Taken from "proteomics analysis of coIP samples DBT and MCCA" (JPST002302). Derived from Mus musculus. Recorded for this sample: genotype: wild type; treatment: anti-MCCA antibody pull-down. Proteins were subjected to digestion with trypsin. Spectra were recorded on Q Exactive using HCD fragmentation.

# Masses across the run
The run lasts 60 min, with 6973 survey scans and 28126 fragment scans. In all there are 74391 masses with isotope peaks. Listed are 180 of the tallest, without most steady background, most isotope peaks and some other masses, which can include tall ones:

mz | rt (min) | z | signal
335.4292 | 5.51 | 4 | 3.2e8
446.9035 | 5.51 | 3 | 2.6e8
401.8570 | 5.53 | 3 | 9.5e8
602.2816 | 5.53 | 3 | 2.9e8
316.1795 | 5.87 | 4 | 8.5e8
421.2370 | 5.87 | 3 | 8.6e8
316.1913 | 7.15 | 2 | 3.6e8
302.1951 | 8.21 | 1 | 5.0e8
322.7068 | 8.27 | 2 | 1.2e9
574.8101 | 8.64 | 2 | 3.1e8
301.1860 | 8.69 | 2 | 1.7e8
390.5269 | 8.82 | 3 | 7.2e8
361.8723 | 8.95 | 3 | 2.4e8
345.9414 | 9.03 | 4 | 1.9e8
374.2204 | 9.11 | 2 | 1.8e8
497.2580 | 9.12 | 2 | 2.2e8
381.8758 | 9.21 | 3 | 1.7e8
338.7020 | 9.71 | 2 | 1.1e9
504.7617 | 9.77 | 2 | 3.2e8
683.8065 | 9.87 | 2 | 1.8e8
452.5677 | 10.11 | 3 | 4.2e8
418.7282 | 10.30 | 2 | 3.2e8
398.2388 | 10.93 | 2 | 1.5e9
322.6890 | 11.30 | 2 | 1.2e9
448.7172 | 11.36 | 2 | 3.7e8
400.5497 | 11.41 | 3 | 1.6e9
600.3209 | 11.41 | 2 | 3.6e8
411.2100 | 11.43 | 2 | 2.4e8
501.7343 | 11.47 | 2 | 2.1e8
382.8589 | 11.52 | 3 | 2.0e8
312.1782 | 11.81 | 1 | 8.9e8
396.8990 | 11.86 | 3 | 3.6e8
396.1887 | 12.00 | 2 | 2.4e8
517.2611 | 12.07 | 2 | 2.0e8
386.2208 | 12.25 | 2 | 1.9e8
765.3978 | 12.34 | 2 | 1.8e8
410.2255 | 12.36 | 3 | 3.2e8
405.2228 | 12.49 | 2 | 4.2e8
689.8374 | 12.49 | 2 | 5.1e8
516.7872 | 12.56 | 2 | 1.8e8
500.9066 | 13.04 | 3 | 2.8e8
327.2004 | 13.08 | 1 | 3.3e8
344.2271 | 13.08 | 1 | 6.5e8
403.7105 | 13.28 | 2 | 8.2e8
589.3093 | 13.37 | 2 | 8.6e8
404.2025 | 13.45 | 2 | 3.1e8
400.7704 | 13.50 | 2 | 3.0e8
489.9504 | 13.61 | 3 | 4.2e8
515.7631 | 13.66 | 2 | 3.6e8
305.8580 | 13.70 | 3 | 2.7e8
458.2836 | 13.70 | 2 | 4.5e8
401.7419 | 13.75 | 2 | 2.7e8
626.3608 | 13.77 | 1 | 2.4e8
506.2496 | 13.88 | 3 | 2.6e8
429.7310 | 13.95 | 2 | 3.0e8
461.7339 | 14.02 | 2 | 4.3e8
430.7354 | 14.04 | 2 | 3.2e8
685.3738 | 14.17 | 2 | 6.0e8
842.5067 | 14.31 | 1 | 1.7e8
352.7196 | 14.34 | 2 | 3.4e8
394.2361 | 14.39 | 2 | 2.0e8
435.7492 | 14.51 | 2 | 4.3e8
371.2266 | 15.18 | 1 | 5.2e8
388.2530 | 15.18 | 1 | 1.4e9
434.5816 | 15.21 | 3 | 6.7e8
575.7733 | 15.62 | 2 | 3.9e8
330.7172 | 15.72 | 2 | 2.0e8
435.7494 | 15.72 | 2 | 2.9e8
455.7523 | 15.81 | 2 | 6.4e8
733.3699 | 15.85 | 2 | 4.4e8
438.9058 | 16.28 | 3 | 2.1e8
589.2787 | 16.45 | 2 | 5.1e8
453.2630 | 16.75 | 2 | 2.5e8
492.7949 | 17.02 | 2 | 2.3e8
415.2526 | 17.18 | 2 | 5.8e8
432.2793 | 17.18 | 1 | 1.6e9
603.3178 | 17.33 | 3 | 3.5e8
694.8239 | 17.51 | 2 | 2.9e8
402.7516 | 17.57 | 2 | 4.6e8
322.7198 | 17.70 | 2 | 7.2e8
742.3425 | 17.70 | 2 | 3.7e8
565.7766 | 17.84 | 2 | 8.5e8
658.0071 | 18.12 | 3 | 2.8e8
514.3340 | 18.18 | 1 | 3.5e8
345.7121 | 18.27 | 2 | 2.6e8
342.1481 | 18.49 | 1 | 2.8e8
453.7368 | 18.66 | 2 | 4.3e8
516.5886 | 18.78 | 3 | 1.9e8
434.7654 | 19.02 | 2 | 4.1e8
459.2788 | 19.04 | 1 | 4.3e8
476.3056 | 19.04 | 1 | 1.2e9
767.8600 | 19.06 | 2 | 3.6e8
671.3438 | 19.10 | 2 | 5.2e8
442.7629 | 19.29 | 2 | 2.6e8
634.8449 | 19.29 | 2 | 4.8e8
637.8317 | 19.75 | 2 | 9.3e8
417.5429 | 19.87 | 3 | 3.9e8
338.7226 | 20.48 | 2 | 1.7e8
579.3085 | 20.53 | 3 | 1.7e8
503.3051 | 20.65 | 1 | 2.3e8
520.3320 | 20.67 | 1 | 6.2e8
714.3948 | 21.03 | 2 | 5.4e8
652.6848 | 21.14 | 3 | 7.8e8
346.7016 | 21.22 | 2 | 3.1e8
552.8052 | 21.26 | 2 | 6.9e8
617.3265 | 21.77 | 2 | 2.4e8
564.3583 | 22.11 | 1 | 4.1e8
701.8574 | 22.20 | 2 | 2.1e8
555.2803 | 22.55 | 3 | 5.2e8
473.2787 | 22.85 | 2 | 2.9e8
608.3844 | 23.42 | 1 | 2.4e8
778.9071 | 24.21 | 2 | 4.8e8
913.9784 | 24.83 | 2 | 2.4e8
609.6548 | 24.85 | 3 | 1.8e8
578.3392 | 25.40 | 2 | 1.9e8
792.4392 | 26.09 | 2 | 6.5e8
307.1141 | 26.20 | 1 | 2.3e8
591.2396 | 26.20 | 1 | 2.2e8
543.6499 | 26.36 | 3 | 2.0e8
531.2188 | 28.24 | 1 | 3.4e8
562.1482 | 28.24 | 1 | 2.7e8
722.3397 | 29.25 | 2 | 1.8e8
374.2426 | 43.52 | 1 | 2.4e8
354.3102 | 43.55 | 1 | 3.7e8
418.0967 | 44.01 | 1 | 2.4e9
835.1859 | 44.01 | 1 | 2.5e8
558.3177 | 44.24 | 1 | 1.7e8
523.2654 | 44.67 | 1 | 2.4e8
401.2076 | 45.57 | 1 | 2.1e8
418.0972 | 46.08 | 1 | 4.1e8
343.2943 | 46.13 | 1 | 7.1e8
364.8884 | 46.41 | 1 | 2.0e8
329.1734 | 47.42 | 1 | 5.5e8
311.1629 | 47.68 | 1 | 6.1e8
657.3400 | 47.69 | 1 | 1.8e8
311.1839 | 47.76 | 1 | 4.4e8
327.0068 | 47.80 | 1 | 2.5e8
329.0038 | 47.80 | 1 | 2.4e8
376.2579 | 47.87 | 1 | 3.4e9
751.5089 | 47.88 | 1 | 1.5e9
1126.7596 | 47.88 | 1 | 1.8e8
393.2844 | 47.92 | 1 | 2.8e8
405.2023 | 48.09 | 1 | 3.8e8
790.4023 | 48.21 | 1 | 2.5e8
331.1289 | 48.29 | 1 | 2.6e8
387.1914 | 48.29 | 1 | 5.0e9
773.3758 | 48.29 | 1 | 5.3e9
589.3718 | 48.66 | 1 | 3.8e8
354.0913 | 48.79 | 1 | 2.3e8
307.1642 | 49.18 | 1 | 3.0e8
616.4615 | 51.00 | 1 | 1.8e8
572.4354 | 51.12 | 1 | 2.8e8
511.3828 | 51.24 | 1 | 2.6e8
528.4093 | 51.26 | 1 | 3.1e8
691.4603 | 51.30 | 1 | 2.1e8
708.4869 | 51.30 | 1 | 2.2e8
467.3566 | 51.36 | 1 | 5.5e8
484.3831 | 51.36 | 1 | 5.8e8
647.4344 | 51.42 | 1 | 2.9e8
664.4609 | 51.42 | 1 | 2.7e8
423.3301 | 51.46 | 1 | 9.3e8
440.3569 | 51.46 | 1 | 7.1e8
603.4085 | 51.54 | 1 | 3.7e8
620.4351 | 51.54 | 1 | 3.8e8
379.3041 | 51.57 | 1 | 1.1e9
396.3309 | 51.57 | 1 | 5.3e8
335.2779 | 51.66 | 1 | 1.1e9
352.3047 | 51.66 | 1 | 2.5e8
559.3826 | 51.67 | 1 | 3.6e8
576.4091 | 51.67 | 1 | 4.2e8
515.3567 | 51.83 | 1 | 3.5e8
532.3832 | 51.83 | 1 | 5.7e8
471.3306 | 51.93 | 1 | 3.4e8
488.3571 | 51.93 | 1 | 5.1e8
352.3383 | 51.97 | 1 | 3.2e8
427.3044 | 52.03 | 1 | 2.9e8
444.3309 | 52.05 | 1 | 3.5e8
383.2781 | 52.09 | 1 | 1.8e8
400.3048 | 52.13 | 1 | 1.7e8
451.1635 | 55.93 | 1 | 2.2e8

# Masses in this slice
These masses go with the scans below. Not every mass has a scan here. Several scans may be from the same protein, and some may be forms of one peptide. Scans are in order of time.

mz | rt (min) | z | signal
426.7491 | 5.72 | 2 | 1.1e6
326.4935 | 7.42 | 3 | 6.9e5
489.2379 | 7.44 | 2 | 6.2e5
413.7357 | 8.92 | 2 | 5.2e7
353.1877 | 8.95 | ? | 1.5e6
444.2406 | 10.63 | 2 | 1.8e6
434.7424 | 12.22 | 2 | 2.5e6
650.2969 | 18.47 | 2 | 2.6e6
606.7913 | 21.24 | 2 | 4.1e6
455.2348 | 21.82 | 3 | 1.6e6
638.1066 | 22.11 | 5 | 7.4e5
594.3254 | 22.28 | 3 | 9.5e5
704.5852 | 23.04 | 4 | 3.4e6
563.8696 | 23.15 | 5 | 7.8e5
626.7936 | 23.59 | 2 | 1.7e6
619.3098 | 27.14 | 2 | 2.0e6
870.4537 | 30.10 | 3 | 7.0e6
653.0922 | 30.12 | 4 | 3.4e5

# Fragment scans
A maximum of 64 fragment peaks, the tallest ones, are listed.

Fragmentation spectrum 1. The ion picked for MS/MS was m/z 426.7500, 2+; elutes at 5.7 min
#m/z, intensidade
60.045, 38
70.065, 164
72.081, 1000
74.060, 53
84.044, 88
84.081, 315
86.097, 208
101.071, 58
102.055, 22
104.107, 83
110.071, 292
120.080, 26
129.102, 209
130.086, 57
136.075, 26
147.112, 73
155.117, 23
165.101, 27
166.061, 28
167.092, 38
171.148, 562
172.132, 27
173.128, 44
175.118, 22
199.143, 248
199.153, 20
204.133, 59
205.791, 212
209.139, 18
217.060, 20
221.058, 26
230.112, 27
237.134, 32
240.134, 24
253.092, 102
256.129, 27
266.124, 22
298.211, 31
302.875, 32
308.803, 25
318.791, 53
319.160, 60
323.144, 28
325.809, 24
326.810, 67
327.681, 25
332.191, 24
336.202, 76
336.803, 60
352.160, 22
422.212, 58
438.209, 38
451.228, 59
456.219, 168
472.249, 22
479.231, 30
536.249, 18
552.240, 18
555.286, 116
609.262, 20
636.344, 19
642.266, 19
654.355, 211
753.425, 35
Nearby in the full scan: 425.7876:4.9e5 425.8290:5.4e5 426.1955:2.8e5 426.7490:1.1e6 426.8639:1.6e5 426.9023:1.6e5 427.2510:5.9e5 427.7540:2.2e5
Interpreted peaks:
- y1, 147.11
- y2, 204.13
- y3, 319.16
- y4, 456.22
- y5, 555.29
- y6, 654.36
- y6++, 327.68
- y7, 753.43
- b2, 199.14
- b3, 298.21
- y1-H2O, 129.10
- y1-NH3, 130.09
- y4-H2O, 438.21
- y6-H2O, 636.34
- a2, 171.15
- int. VH-CO, 209.14
- int. VH, 237.13
- int. HD, 253.09
- int. VVH, 336.20
- int. VHD, 352.16
- int. VVHD, 451.23
- Imm-V, 72.08
- Imm-K-NH3, 84.08
- Imm-H, 110.07
Suggested sequence: VVVVHDGK - very high
From: E3 ubiquitin-protein ligase NHLRC1 (Nhlrc1, Q8BR37)

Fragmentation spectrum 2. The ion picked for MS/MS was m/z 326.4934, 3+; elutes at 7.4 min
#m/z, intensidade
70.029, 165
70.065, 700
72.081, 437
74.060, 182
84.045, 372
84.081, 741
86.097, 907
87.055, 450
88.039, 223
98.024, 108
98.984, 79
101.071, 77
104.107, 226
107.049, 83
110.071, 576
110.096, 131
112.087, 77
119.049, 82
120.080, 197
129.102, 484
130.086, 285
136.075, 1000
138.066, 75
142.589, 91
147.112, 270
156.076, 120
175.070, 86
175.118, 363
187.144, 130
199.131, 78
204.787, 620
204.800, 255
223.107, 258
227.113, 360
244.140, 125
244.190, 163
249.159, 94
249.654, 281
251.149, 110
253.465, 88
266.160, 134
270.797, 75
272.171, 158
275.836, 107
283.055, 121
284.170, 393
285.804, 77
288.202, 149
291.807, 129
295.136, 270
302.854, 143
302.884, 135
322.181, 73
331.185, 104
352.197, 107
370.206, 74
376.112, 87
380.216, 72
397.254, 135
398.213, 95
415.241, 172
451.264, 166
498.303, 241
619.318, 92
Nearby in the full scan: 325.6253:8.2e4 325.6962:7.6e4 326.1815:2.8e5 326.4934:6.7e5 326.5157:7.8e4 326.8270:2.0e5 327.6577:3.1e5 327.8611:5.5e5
Interpreted peaks:
- y1, 147.11
- y1++, 74.06
- y2, 284.17
- y2++, 142.59
- y3, 397.25
- y3++, 199.13
- y4, 498.30
- y4++, 249.65
- y5++, 331.19
- y1-H2O, 129.10
- y1-NH3, 130.09
- y2-H2O, 266.16
- y5-H2O++, 322.18
- a1, 87.06
- int. TLH, 352.20
- Imm-K-NH3, 84.08
- Imm-L/I, 86.10
- Imm-D, 88.04
- Imm-H, 110.07
- Imm-Y, 136.08
Suggested sequence: NDSYTLHK - very high
From: 26S proteasome regulatory subunit 8 (Psmc5, P62196)

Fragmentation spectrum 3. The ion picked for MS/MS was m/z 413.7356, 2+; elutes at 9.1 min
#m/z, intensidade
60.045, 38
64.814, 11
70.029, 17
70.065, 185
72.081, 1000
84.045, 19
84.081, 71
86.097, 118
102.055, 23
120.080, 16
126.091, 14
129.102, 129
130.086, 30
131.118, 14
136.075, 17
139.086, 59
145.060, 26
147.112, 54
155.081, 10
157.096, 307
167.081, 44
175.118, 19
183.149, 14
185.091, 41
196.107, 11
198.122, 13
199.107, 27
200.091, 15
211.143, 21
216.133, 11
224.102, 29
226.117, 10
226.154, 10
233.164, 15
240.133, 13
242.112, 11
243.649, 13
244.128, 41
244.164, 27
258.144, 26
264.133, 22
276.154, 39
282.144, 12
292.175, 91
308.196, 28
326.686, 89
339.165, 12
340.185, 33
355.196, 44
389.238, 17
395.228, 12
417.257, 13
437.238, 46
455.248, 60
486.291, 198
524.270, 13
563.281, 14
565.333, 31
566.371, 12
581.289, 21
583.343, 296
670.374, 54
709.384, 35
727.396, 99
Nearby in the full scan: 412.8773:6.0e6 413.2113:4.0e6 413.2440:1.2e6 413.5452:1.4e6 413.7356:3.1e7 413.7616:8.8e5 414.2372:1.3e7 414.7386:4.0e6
Interpreted peaks:
- y1, 147.11
- y2, 276.15
- y3, 389.24
- y4, 486.29
- y4++, 243.65
- y5, 583.34
- y5++, 292.18
- y6, 670.37
- y7, 727.40
- b2, 157.10
- b3, 244.13
- y1-NH3, 130.09
- y2-H2O, 258.14
- y5-H2O, 565.33
- y6-H2O++, 326.69
- y7-H2O, 709.38
- y7-H2O++, 355.20
- b2-H2O, 139.09
- b3-H2O, 226.12
- a2, 129.10
- a3, 216.13
- int. GS, 145.06
- int. SP-H2O, 167.08
- int. PL-CO, 183.15
- int. SP, 185.09
- int. PL, 211.14
- int. GSP-H2O, 224.10
- int. GSP, 242.11
- int. SPP-H2O, 264.13
- int. SPP, 282.14
- int. PPL, 308.20
- int. GSPP, 339.17
- int. PLE, 340.19
- int. SPPL, 395.23
- int. PPLE, 437.24
- Imm-S, 60.05
- Imm-P, 70.07
- Imm-V, 72.08
- Imm-E-H2O, 84.05
- Imm-K-NH3, 84.08
- Imm-L/I, 86.10
- Imm-E, 102.06
Suggested sequence: VGSPPLEK - very high
From: Trifunctional enzyme subunit beta, mitochondrial (Hadhb, Q99JY0)

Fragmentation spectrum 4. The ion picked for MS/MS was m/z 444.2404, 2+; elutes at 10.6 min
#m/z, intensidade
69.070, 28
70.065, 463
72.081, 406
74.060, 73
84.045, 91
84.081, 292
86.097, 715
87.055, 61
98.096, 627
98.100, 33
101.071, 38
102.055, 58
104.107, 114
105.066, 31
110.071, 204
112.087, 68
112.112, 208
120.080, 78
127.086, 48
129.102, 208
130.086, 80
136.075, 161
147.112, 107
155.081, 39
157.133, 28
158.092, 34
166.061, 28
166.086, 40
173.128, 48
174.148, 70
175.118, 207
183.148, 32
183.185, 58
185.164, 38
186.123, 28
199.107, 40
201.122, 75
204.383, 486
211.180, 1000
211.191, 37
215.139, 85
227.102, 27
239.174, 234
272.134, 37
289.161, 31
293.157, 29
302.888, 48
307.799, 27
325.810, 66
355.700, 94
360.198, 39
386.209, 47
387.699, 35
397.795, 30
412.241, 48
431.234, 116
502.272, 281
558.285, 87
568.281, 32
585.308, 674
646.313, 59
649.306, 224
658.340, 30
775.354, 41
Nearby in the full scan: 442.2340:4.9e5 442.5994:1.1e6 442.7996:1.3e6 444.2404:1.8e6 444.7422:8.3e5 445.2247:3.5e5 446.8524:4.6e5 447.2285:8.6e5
Interpreted peaks:
- y1, 175.12
- y2, 289.16
- y3, 360.20
- y4, 431.23
- y5, 502.27
- y6, 649.31
- b2, 239.17
- b3, 386.21
- y1-NH3, 158.09
- y2-NH3, 272.13
- y6-CH4SO, 585.31
- a1, 112.11
- a2, 211.18
- prec-CH4SO++, 412.24
- Imm-V, 72.08
- Imm-L/I, 86.10
- Imm-N, 87.06
- Imm-R-NH3, 112.09
Suggested sequence: [Delta:H(2)C(2)]-LVM[Oxidation]AAANR - moderate
From: Trifunctional enzyme subunit beta, mitochondrial (Hadhb, Q99JY0), if the peptide is right

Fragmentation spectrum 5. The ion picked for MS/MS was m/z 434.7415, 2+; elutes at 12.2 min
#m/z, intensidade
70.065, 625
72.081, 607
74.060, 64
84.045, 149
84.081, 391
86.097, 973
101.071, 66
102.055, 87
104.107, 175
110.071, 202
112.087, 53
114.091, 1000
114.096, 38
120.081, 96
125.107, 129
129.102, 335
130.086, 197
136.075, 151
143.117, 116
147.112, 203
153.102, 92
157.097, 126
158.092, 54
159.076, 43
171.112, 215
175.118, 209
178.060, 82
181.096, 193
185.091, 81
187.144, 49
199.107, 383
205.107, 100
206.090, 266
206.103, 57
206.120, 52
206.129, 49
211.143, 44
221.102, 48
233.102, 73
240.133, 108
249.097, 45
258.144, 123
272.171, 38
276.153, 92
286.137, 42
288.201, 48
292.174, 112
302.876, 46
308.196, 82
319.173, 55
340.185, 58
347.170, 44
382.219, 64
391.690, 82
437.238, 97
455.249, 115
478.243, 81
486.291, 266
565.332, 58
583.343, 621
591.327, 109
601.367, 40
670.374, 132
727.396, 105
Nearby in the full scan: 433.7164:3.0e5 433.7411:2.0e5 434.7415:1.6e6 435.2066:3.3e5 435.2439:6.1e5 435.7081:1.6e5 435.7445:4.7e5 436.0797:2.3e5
Against scan 3, this peptide measures about 42.01 Da heavier. The peaks in common include scan 3's y1, y2, y4, y5, y5++, y6 and y7. Shifted by that mass: that scan's b2 to 199.11, b3 to 286.14.
Interpreted peaks:
- y1, 147.11
- y2, 276.15
- y4, 486.29
- y5, 583.34
- y5++, 292.17
- y6, 670.37
- y7, 727.40
- b2, 199.11
- b3, 286.14
- y1-H2O, 129.10
- y1-NH3, 130.09
- y5-H2O, 565.33
- b2-H2O, 181.10
- a1, 114.09
- a2, 171.11
- a3, 258.14
- int. SP-CO, 157.10
- int. SP, 185.09
- int. PL, 211.14
- int. PPL, 308.20
- int. PLE, 340.19
- int. PPLE, 437.24
- Imm-P, 70.07
- Imm-V, 72.08
- Imm-E-H2O, 84.05
- Imm-K-NH3, 84.08
- Imm-L/I, 86.10
- Imm-E, 102.06
Suggested sequence: [Acetyl]-VGSPPLEK - high
From: Trifunctional enzyme subunit beta, mitochondrial (Hadhb, Q99JY0)

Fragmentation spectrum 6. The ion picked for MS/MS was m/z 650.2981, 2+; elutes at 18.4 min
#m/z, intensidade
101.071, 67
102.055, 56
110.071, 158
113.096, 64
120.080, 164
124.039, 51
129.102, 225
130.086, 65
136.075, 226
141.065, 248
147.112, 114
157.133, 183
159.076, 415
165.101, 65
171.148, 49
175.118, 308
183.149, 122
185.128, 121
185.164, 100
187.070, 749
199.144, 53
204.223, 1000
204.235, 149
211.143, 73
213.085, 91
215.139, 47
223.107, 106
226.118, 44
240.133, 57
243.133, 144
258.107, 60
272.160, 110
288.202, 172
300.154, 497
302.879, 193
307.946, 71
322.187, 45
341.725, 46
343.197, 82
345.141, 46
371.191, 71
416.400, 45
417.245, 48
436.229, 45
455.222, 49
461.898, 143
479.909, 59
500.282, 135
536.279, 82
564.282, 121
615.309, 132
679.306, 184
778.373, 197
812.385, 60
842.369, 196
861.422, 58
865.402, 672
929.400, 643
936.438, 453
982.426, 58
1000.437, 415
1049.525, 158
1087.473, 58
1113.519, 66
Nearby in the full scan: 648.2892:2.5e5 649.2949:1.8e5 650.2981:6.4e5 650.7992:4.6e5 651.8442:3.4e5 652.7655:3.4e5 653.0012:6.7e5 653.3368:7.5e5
Interpreted peaks:
- y1, 175.12
- y2, 288.20
- y3, 417.25
- y4, 564.28
- y5, 679.31
- y6, 842.37
- y7, 929.40
- y8, 1000.44
- y9, 1113.52
- b2, 187.07
- b3, 300.15
- b4, 371.19
- y4-CH4SO, 500.28
- y5-CH4SO, 615.31
- y6-CH4SO, 778.37
- y7-CH4SO, 865.40
- y8-CH4SO, 936.44
- y8-H2O, 982.43
- y9-CH4SO, 1049.53
- a2, 159.08
- a3, 272.16
- a4, 343.20
- Imm-E, 102.06
- Imm-Y, 136.08
Suggested sequence: GELASYDM[Oxidation]Q[Deamidated]LR - very high
From: Isocitrate dehydrogenase [NAD] subunit, mitochondrial (Idh3b, Q91VA7)

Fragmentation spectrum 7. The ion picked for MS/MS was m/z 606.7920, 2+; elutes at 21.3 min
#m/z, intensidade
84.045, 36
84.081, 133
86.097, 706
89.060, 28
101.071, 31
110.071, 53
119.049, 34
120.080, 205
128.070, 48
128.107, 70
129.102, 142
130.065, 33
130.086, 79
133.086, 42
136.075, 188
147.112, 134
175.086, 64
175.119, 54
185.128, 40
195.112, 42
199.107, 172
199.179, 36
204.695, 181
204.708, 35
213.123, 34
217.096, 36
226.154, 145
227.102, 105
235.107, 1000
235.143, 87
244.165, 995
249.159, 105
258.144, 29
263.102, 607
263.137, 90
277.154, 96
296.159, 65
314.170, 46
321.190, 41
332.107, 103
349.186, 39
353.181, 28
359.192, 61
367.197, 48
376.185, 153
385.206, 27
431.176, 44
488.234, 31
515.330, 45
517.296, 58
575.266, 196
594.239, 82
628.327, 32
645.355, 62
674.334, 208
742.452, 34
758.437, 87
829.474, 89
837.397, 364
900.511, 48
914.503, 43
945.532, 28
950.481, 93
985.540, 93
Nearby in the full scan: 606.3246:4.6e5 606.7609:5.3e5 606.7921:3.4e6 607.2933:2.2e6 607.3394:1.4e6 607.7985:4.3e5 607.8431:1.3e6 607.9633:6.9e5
Interpreted peaks:
- y1, 147.11
- y2, 244.17
- y3, 359.19
- y4, 488.23
- y5, 575.27
- y6, 674.33
- y7, 837.40
- y8, 950.48
- b2, 263.10
- b3, 376.19
- y1-H2O, 129.10
- y1-NH3, 130.09
- y2-H2O, 226.15
- a2, 235.11
- int. YV-CO, 235.14
- int. IY-CO, 249.16
- int. YV, 263.14
- int. IY, 277.15
- int. SQ[Deamidated]D, 332.11
- int. VSQ[Deamidated]D, 431.18
- Imm-K-NH3, 84.08
- Imm-L/I, 86.10
- Imm-F, 120.08
- Imm-Y, 136.08
Suggested sequence: DFIYVSQ[Deamidated]DPK - very high
From: Trifunctional enzyme subunit beta, mitochondrial (Hadhb, Q99JY0)

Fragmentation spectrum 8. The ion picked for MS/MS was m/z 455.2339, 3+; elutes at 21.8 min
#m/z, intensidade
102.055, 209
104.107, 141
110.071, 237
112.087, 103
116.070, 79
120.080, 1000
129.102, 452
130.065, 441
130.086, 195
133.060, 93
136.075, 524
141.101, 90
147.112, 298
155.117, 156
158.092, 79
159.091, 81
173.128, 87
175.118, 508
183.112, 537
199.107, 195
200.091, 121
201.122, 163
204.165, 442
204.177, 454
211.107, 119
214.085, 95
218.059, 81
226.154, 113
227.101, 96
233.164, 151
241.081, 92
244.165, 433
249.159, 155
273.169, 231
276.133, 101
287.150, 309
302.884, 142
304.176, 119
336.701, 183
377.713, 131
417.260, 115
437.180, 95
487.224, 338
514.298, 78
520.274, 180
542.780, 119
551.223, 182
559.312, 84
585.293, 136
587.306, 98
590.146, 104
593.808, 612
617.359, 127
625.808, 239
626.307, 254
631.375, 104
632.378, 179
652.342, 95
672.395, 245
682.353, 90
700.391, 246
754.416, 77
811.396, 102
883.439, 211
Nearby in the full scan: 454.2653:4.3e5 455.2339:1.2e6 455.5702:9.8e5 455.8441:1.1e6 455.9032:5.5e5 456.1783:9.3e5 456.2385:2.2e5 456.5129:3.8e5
Interpreted peaks:
- y1, 175.12
- y3, 437.18
- y4, 551.22
- y9++, 625.81
- b3, 417.26
- b5, 700.39
- y1-NH3, 158.09
- y4-CH4SO, 487.22
- y7-CH4SO, 883.44
- y9-CH4SO++, 593.81
- a2, 233.16
- a5, 672.40
- prec++, 682.35
- int. FRPW, 587.31
- Imm-R-NH3, 112.09
- Imm-F, 120.08
- Imm-W, 159.09
- y9++ isotope, 626.31
Suggested sequence: LFRPWLNM[Oxidation]DR - very high
From: Branched-chain-amino-acid aminotransferase, mitochondrial (Bcat2, O35855)

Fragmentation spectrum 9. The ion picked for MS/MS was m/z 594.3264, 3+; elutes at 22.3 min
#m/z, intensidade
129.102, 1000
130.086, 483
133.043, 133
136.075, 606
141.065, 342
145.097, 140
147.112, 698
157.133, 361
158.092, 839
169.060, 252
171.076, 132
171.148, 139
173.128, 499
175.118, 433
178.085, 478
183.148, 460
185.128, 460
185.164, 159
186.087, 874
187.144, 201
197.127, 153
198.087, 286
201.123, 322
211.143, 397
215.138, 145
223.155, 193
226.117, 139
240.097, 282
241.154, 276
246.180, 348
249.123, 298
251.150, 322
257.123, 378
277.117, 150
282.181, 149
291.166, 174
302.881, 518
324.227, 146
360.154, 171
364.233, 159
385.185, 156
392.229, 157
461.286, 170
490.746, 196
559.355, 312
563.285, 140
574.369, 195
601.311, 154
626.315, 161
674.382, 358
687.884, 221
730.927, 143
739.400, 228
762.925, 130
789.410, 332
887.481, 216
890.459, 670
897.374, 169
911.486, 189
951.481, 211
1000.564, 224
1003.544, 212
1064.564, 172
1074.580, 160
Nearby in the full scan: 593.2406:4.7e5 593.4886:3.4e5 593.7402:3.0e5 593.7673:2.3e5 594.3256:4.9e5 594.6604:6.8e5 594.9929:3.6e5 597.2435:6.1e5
Interpreted peaks:
- y1, 147.11
- y2, 246.18
- y3++, 173.13
- y9, 951.48
- y10, 1064.56
- y11++, 601.31
- y14++, 762.93
- b2, 186.09
- b3, 257.12
- y1-H2O, 129.10
- y1-NH3, 130.09
- y4-NH3++, 215.14
- y7-H2O, 789.41
- y9-CH4SO, 887.48
- y10-CH4SO, 1000.56
- y14-CH4SO++, 730.93
- b2-NH3, 169.06
- b3-NH3, 240.10
- a2, 158.09
- int. API, 282.18
- int. PIL, 324.23
- int. ILH, 364.23
- int. PILH, 461.29
- int. PILHL, 574.37
Suggested sequence: NAAPILHLSGM[Oxidation]DVTVVK - very high
From: Acylglycerol kinase, mitochondrial (Agk, Q9ESW4)

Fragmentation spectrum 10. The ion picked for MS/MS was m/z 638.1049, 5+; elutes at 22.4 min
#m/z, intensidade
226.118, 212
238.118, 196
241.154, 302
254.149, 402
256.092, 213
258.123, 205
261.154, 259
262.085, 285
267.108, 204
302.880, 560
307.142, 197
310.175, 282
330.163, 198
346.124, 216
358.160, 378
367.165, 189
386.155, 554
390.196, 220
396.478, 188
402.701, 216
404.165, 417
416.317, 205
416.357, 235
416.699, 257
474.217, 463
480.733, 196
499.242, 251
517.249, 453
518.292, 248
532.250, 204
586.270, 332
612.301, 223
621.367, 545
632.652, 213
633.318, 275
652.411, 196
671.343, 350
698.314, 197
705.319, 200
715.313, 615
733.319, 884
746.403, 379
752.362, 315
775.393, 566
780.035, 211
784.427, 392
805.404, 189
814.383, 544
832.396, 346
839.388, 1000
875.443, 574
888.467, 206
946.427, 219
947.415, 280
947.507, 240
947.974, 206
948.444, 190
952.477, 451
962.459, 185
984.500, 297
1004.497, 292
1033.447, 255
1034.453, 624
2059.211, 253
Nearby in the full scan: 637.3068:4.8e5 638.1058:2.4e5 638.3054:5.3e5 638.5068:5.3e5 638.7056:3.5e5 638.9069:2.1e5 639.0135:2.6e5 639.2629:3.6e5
Interpreted peaks:
- y2, 261.15
- y3, 390.20
- y4, 518.29
- y6, 752.36
- y7, 839.39
- y8, 952.48
- y16++, 947.97
- b2, 267.11
- b3, 404.17
- b4, 517.25
- b6, 733.32
- b6++, 367.17
- b7, 832.40
- b7++, 416.70
- b8++, 480.73
- y7-CH4SO, 775.39
- b3-H2O, 386.16
- b4-H2O, 499.24
- b5-H2O, 586.27
- b6-H2O, 715.31
- b6-H2O++, 358.16
- b7-H2O, 814.38
- int. NM[Oxidation], 262.09
- int. LSE, 330.16
- int. SEE, 346.12
- int. SEEK, 474.22
Suggested sequence: EHHLSEVQNM[Oxidation]ASEEKLEQVLSSM[Oxidation]KENK - very high
From: Isocitrate dehydrogenase [NAD] subunit, mitochondrial (Idh3b, Q91VA7)

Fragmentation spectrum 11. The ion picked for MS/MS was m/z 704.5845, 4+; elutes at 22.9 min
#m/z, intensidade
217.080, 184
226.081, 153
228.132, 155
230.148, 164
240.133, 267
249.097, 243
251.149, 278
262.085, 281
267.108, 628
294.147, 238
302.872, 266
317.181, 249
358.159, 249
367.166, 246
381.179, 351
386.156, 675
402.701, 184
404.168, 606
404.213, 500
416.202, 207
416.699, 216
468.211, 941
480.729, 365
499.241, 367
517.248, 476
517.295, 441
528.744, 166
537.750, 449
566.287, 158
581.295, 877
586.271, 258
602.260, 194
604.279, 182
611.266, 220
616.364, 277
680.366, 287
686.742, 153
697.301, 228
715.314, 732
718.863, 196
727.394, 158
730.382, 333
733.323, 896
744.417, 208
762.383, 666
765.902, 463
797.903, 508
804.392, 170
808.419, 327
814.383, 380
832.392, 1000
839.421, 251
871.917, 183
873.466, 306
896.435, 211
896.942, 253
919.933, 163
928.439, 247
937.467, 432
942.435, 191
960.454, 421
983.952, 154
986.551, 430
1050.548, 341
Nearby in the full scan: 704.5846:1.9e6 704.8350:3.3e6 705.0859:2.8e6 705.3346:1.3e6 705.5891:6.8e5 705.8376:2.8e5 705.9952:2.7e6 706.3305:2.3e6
Compared with scan 10, the neutral mass is about 371.18 Da lighter. The peaks in common include scan 10's b2, b3, b4, b6, b6++, b7, b7++ and b8++. Moved by the same mass, divided by the ion's charge: scan 10's y6 to 381.18 (y3 here), y7 to 468.21 (y4 here), y8 to 581.30 (y5 here), y16++ to 762.38 (y13++ here).
Interpreted peaks:
- y2, 294.15
- y3, 381.18
- y4, 468.21
- y5, 581.30
- y6, 680.37
- y7, 808.42
- y8, 937.47
- y9, 1050.55
- y12++, 718.86
- y13++, 762.38
- y14++, 797.90
- y16++, 928.44
- b2, 267.11
- b3, 404.17
- b4, 517.25
- b5, 604.28
- b6, 733.32
- b6++, 367.17
- b7, 832.39
- b7++, 416.70
- b8, 960.45
- b8++, 480.73
- b9++, 537.75
- b10++, 611.27
- y2-CH4SO, 230.15
- y3-CH4SO, 317.18
- y4-CH4SO, 404.21
- y5-CH4SO, 517.30
- y6-CH4SO, 616.36
- y8-CH4SO, 873.47
- y9-CH4SO, 986.55
- y13-CH4SO++, 730.38
- y14-CH4SO++, 765.90
- y16-CH4SO++, 896.44
- y16-NH3++, 919.93
- y17-NH3++, 983.95
- b2-H2O, 249.10
- b3-H2O, 386.16
- b4-H2O, 499.24
- b5-H2O, 586.27
- b6-H2O, 715.31
- b6-H2O++, 358.16
- b7-H2O, 814.38
- b8-H2O, 942.44
- b9-H2O++, 528.74
- b10-H2O++, 602.26
- a7, 804.39
- int. SE, 217.08
- int. VQ, 228.13
- int. HL, 251.15
- int. NM[Oxidation], 262.09
- y16-CH4SO++ isotope, 896.94
Suggested sequence: EHHLSEVQNM[Oxidation]ASEEKLEQVLSSM[Oxidation]K - very high
From: Isocitrate dehydrogenase [NAD] subunit, mitochondrial (Idh3b, Q91VA7)

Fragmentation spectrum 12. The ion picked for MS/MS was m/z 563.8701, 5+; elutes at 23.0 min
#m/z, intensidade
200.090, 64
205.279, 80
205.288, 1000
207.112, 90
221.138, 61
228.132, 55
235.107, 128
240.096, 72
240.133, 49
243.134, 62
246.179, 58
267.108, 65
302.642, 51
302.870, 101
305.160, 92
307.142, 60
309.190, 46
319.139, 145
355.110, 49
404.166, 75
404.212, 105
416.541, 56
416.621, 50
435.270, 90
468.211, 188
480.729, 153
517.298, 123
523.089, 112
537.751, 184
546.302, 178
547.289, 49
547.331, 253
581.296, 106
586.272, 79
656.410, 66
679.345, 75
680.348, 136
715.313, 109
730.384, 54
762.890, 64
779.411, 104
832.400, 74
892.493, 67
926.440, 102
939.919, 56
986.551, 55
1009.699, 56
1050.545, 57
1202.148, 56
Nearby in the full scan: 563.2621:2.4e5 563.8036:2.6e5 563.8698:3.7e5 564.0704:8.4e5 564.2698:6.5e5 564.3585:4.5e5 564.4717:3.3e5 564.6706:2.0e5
The same neutral mass as scan 11, in a different charge state and at about the same time. Shared peaks include that scan's b2, b3, b7, b8++, b9++, y4, y5 and y9.
Interpreted peaks:
- y4, 468.21
- y5, 581.30
- y9, 1050.55
- b2, 267.11
- b3, 404.17
- b5++, 302.64
- b7, 832.40
- b8++, 480.73
- b9++, 537.75
- y4-CH4SO, 404.21
- y5-CH4SO, 517.30
- y9-CH4SO, 986.55
- b5-H2O, 586.27
- b6-H2O, 715.31
Suggested sequence: EHHLSEVQNM[Oxidation]ASEEKLEQVLSSM[Oxidation]K - high
From: Isocitrate dehydrogenase [NAD] subunit, mitochondrial (Idh3b, Q91VA7)

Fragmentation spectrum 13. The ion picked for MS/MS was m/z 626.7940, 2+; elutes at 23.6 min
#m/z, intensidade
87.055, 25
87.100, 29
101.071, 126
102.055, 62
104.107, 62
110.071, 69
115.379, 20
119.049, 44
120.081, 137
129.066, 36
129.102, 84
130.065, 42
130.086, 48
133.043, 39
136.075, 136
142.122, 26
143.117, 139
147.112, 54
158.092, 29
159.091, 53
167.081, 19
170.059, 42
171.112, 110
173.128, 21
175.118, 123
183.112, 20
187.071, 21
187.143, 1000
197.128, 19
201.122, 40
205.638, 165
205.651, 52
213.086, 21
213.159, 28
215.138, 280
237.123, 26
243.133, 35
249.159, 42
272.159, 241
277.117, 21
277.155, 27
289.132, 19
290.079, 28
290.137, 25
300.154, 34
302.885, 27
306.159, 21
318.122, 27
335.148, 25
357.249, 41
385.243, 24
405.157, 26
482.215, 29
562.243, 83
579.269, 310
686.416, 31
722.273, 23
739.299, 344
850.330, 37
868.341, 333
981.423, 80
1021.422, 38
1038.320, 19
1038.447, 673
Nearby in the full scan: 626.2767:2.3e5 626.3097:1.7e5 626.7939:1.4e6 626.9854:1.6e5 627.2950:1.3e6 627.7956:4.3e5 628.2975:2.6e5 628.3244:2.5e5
Interpreted peaks:
- y1, 175.12
- y2, 335.15
- y3, 482.22
- y4, 579.27
- y5, 739.30
- y6, 868.34
- y7, 981.42
- y8, 1038.45
- b2, 215.14
- b3, 272.16
- b4, 385.24
- y1-NH3, 158.09
- y2-NH3, 318.12
- y4-NH3, 562.24
- y5-NH3, 722.27
- y6-H2O, 850.33
- y8-NH3, 1021.42
- b2-H2O, 197.13
- a2, 187.14
- a4, 357.25
- int. LG-CO, 143.12
- int. LG, 171.11
- int. LE, 243.13
- int. EC[Carbamidomethyl], 290.08
- int. GLE, 300.15
- int. C[Carbamidomethyl]PF, 405.16
- Imm-E, 102.06
- Imm-F, 120.08
- Imm-C(cam), 133.04
Suggested sequence: TLGLEC[Carbamidomethyl]PFC[Carbamidomethyl]R - very high
From: E3 ubiquitin-protein ligase NHLRC1 (Nhlrc1, Q8BR37)

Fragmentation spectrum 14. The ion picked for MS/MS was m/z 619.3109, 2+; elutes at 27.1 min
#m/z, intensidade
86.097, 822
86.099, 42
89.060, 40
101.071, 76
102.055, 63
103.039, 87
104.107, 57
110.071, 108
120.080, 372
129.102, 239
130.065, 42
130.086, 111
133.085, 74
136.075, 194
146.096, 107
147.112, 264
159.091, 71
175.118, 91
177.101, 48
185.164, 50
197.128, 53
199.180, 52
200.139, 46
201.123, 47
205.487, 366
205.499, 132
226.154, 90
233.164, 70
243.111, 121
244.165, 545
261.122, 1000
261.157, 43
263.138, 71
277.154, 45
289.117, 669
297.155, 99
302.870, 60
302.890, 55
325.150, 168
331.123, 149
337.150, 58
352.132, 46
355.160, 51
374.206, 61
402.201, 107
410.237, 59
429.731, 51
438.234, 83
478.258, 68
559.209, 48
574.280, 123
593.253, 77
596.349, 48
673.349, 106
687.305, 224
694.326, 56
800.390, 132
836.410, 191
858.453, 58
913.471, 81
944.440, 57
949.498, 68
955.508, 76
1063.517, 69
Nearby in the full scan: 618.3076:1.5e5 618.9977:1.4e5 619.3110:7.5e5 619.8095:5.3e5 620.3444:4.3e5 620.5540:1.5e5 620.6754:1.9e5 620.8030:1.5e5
Interpreted peaks:
- y1, 147.11
- y2, 244.17
- y5, 574.28
- y6, 673.35
- y7, 836.41
- y8, 949.50
- b2, 289.12
- b3, 402.20
- y1-H2O, 129.10
- y1-NH3, 130.09
- y2-H2O, 226.15
- a2, 261.12
- a3, 374.21
- int. FI-CO, 233.16
- int. FI, 261.16
- int. YV, 263.14
- int. IY, 277.15
- int. SQD, 331.12
- Imm-L/I, 86.10
- Imm-Q, 101.07
- Imm-F, 120.08
- Imm-Y, 136.08
Suggested sequence: [Delta:H(2)C(2)]-DFIYVSQDPK - moderate
From: Trifunctional enzyme subunit beta, mitochondrial (Hadhb, Q99JY0), if the peptide is right

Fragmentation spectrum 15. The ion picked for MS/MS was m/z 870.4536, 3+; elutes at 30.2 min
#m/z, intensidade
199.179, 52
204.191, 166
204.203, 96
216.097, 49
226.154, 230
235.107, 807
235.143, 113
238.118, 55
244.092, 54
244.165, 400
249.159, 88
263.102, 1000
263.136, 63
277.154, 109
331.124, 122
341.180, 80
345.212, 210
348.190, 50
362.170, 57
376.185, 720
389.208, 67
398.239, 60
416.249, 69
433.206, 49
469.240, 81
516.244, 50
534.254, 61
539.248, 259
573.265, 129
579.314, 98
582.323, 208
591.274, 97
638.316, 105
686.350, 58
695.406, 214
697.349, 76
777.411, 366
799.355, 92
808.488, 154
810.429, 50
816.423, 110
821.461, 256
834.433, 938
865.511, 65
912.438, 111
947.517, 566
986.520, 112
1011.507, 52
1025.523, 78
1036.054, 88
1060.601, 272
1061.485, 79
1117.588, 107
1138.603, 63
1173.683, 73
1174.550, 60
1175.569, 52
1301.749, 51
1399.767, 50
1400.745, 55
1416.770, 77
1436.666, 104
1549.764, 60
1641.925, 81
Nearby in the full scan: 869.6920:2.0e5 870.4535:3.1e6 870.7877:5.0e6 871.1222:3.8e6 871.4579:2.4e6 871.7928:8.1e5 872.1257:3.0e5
Relative to scan 7, the neutral mass is about 1396.77 Da heavier. Recurring here: scan 7's b2, b3 and y2.
Interpreted peaks:
- y2, 244.17
- y3, 345.21
- y4, 416.25
- y5, 579.31
- y7, 777.41
- y7++, 389.21
- y8, 834.43
- y9, 947.52
- y10, 1060.60
- y11, 1173.68
- y12, 1301.75
- y13, 1416.77
- y15, 1641.93
- y15++, 821.46
- y18++, 986.52
- y19++, 1036.05
- y20++, 1117.59
- b2, 263.10
- b3, 376.19
- b4, 539.25
- b5, 638.32
- b12, 1436.67
- y2-H2O, 226.15
- y4-H2O, 398.24
- y8-H2O, 816.42
- b10-H2O, 1175.57
- a2, 235.11
- a3, 348.19
- int. SQ, 216.10
- int. YV-CO, 235.14
- int. QD, 244.09
- int. IY-CO, 249.16
- int. YV, 263.14
- int. IY, 277.15
- int. SQD, 331.12
- int. DPK, 341.18
- int. PTY, 362.17
- int. PTYA, 433.21
- int. QDPK, 469.24
- int. PTYAT, 534.25
- int. PKDQL, 582.32
- int. PKDQLL, 695.41
Suggested sequence: DFIYVSQDPKDQLLLGPTYATPK - very high
From: Trifunctional enzyme subunit beta, mitochondrial (Hadhb, Q99JY0)

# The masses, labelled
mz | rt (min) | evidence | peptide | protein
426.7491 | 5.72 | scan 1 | VVVVHDGK | Nhlrc1
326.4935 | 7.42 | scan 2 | NDSYTLHK | Psmc5
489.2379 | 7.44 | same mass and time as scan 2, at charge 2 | NDSYTLHK | Psmc5
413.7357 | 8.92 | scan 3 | VGSPPLEK | Hadhb
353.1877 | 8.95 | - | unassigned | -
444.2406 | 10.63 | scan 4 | [Delta:H(2)C(2)]-LVM[Oxidation]AAANR (uncertain) | Hadhb, if the peptide is right
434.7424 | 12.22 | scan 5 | [Acetyl]-VGSPPLEK | Hadhb
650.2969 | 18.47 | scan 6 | GELASYDM[Oxidation]Q[Deamidated]LR | Idh3b
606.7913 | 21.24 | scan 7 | DFIYVSQ[Deamidated]DPK | Hadhb
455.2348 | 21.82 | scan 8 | LFRPWLNM[Oxidation]DR | Bcat2
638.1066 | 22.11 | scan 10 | EHHLSEVQNM[Oxidation]ASEEKLEQVLSSM[Oxidation]KENK | Idh3b
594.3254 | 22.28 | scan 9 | NAAPILHLSGM[Oxidation]DVTVVK | Agk
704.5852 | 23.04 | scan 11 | EHHLSEVQNM[Oxidation]ASEEKLEQVLSSM[Oxidation]K | Idh3b
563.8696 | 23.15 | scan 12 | EHHLSEVQNM[Oxidation]ASEEKLEQVLSSM[Oxidation]K | Idh3b
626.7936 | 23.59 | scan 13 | TLGLEC[Carbamidomethyl]PFC[Carbamidomethyl]R | Nhlrc1
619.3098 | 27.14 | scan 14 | [Delta:H(2)C(2)]-DFIYVSQDPK (uncertain) | Hadhb, if the peptide is right
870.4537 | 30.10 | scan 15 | DFIYVSQDPKDQLLLGPTYATPK | Hadhb
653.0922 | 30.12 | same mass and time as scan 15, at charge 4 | DFIYVSQDPKDQLLLGPTYATPK | Hadhb

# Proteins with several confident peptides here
- Scans 1 and 13: 2 peptides of E3 ubiquitin-protein ligase NHLRC1 (Nhlrc1, Q8BR37). These scans cover residues 65-74 and 143-150 of its 401 residues.
- Scans 3, 5, 7 and 15: 3 peptides of Trifunctional enzyme subunit beta, mitochondrial (Hadhb, Q99JY0). These scans cover residues 340-362 and 410-417 of its 475 residues. Scans 4 and 14 may belong here too.
- Scans 6, 10, 11 and 12: 3 peptides of Isocitrate dehydrogenase [NAD] subunit, mitochondrial (Idh3b, Q91VA7). These scans cover residues 81-107 and 122-132 of its 384 residues.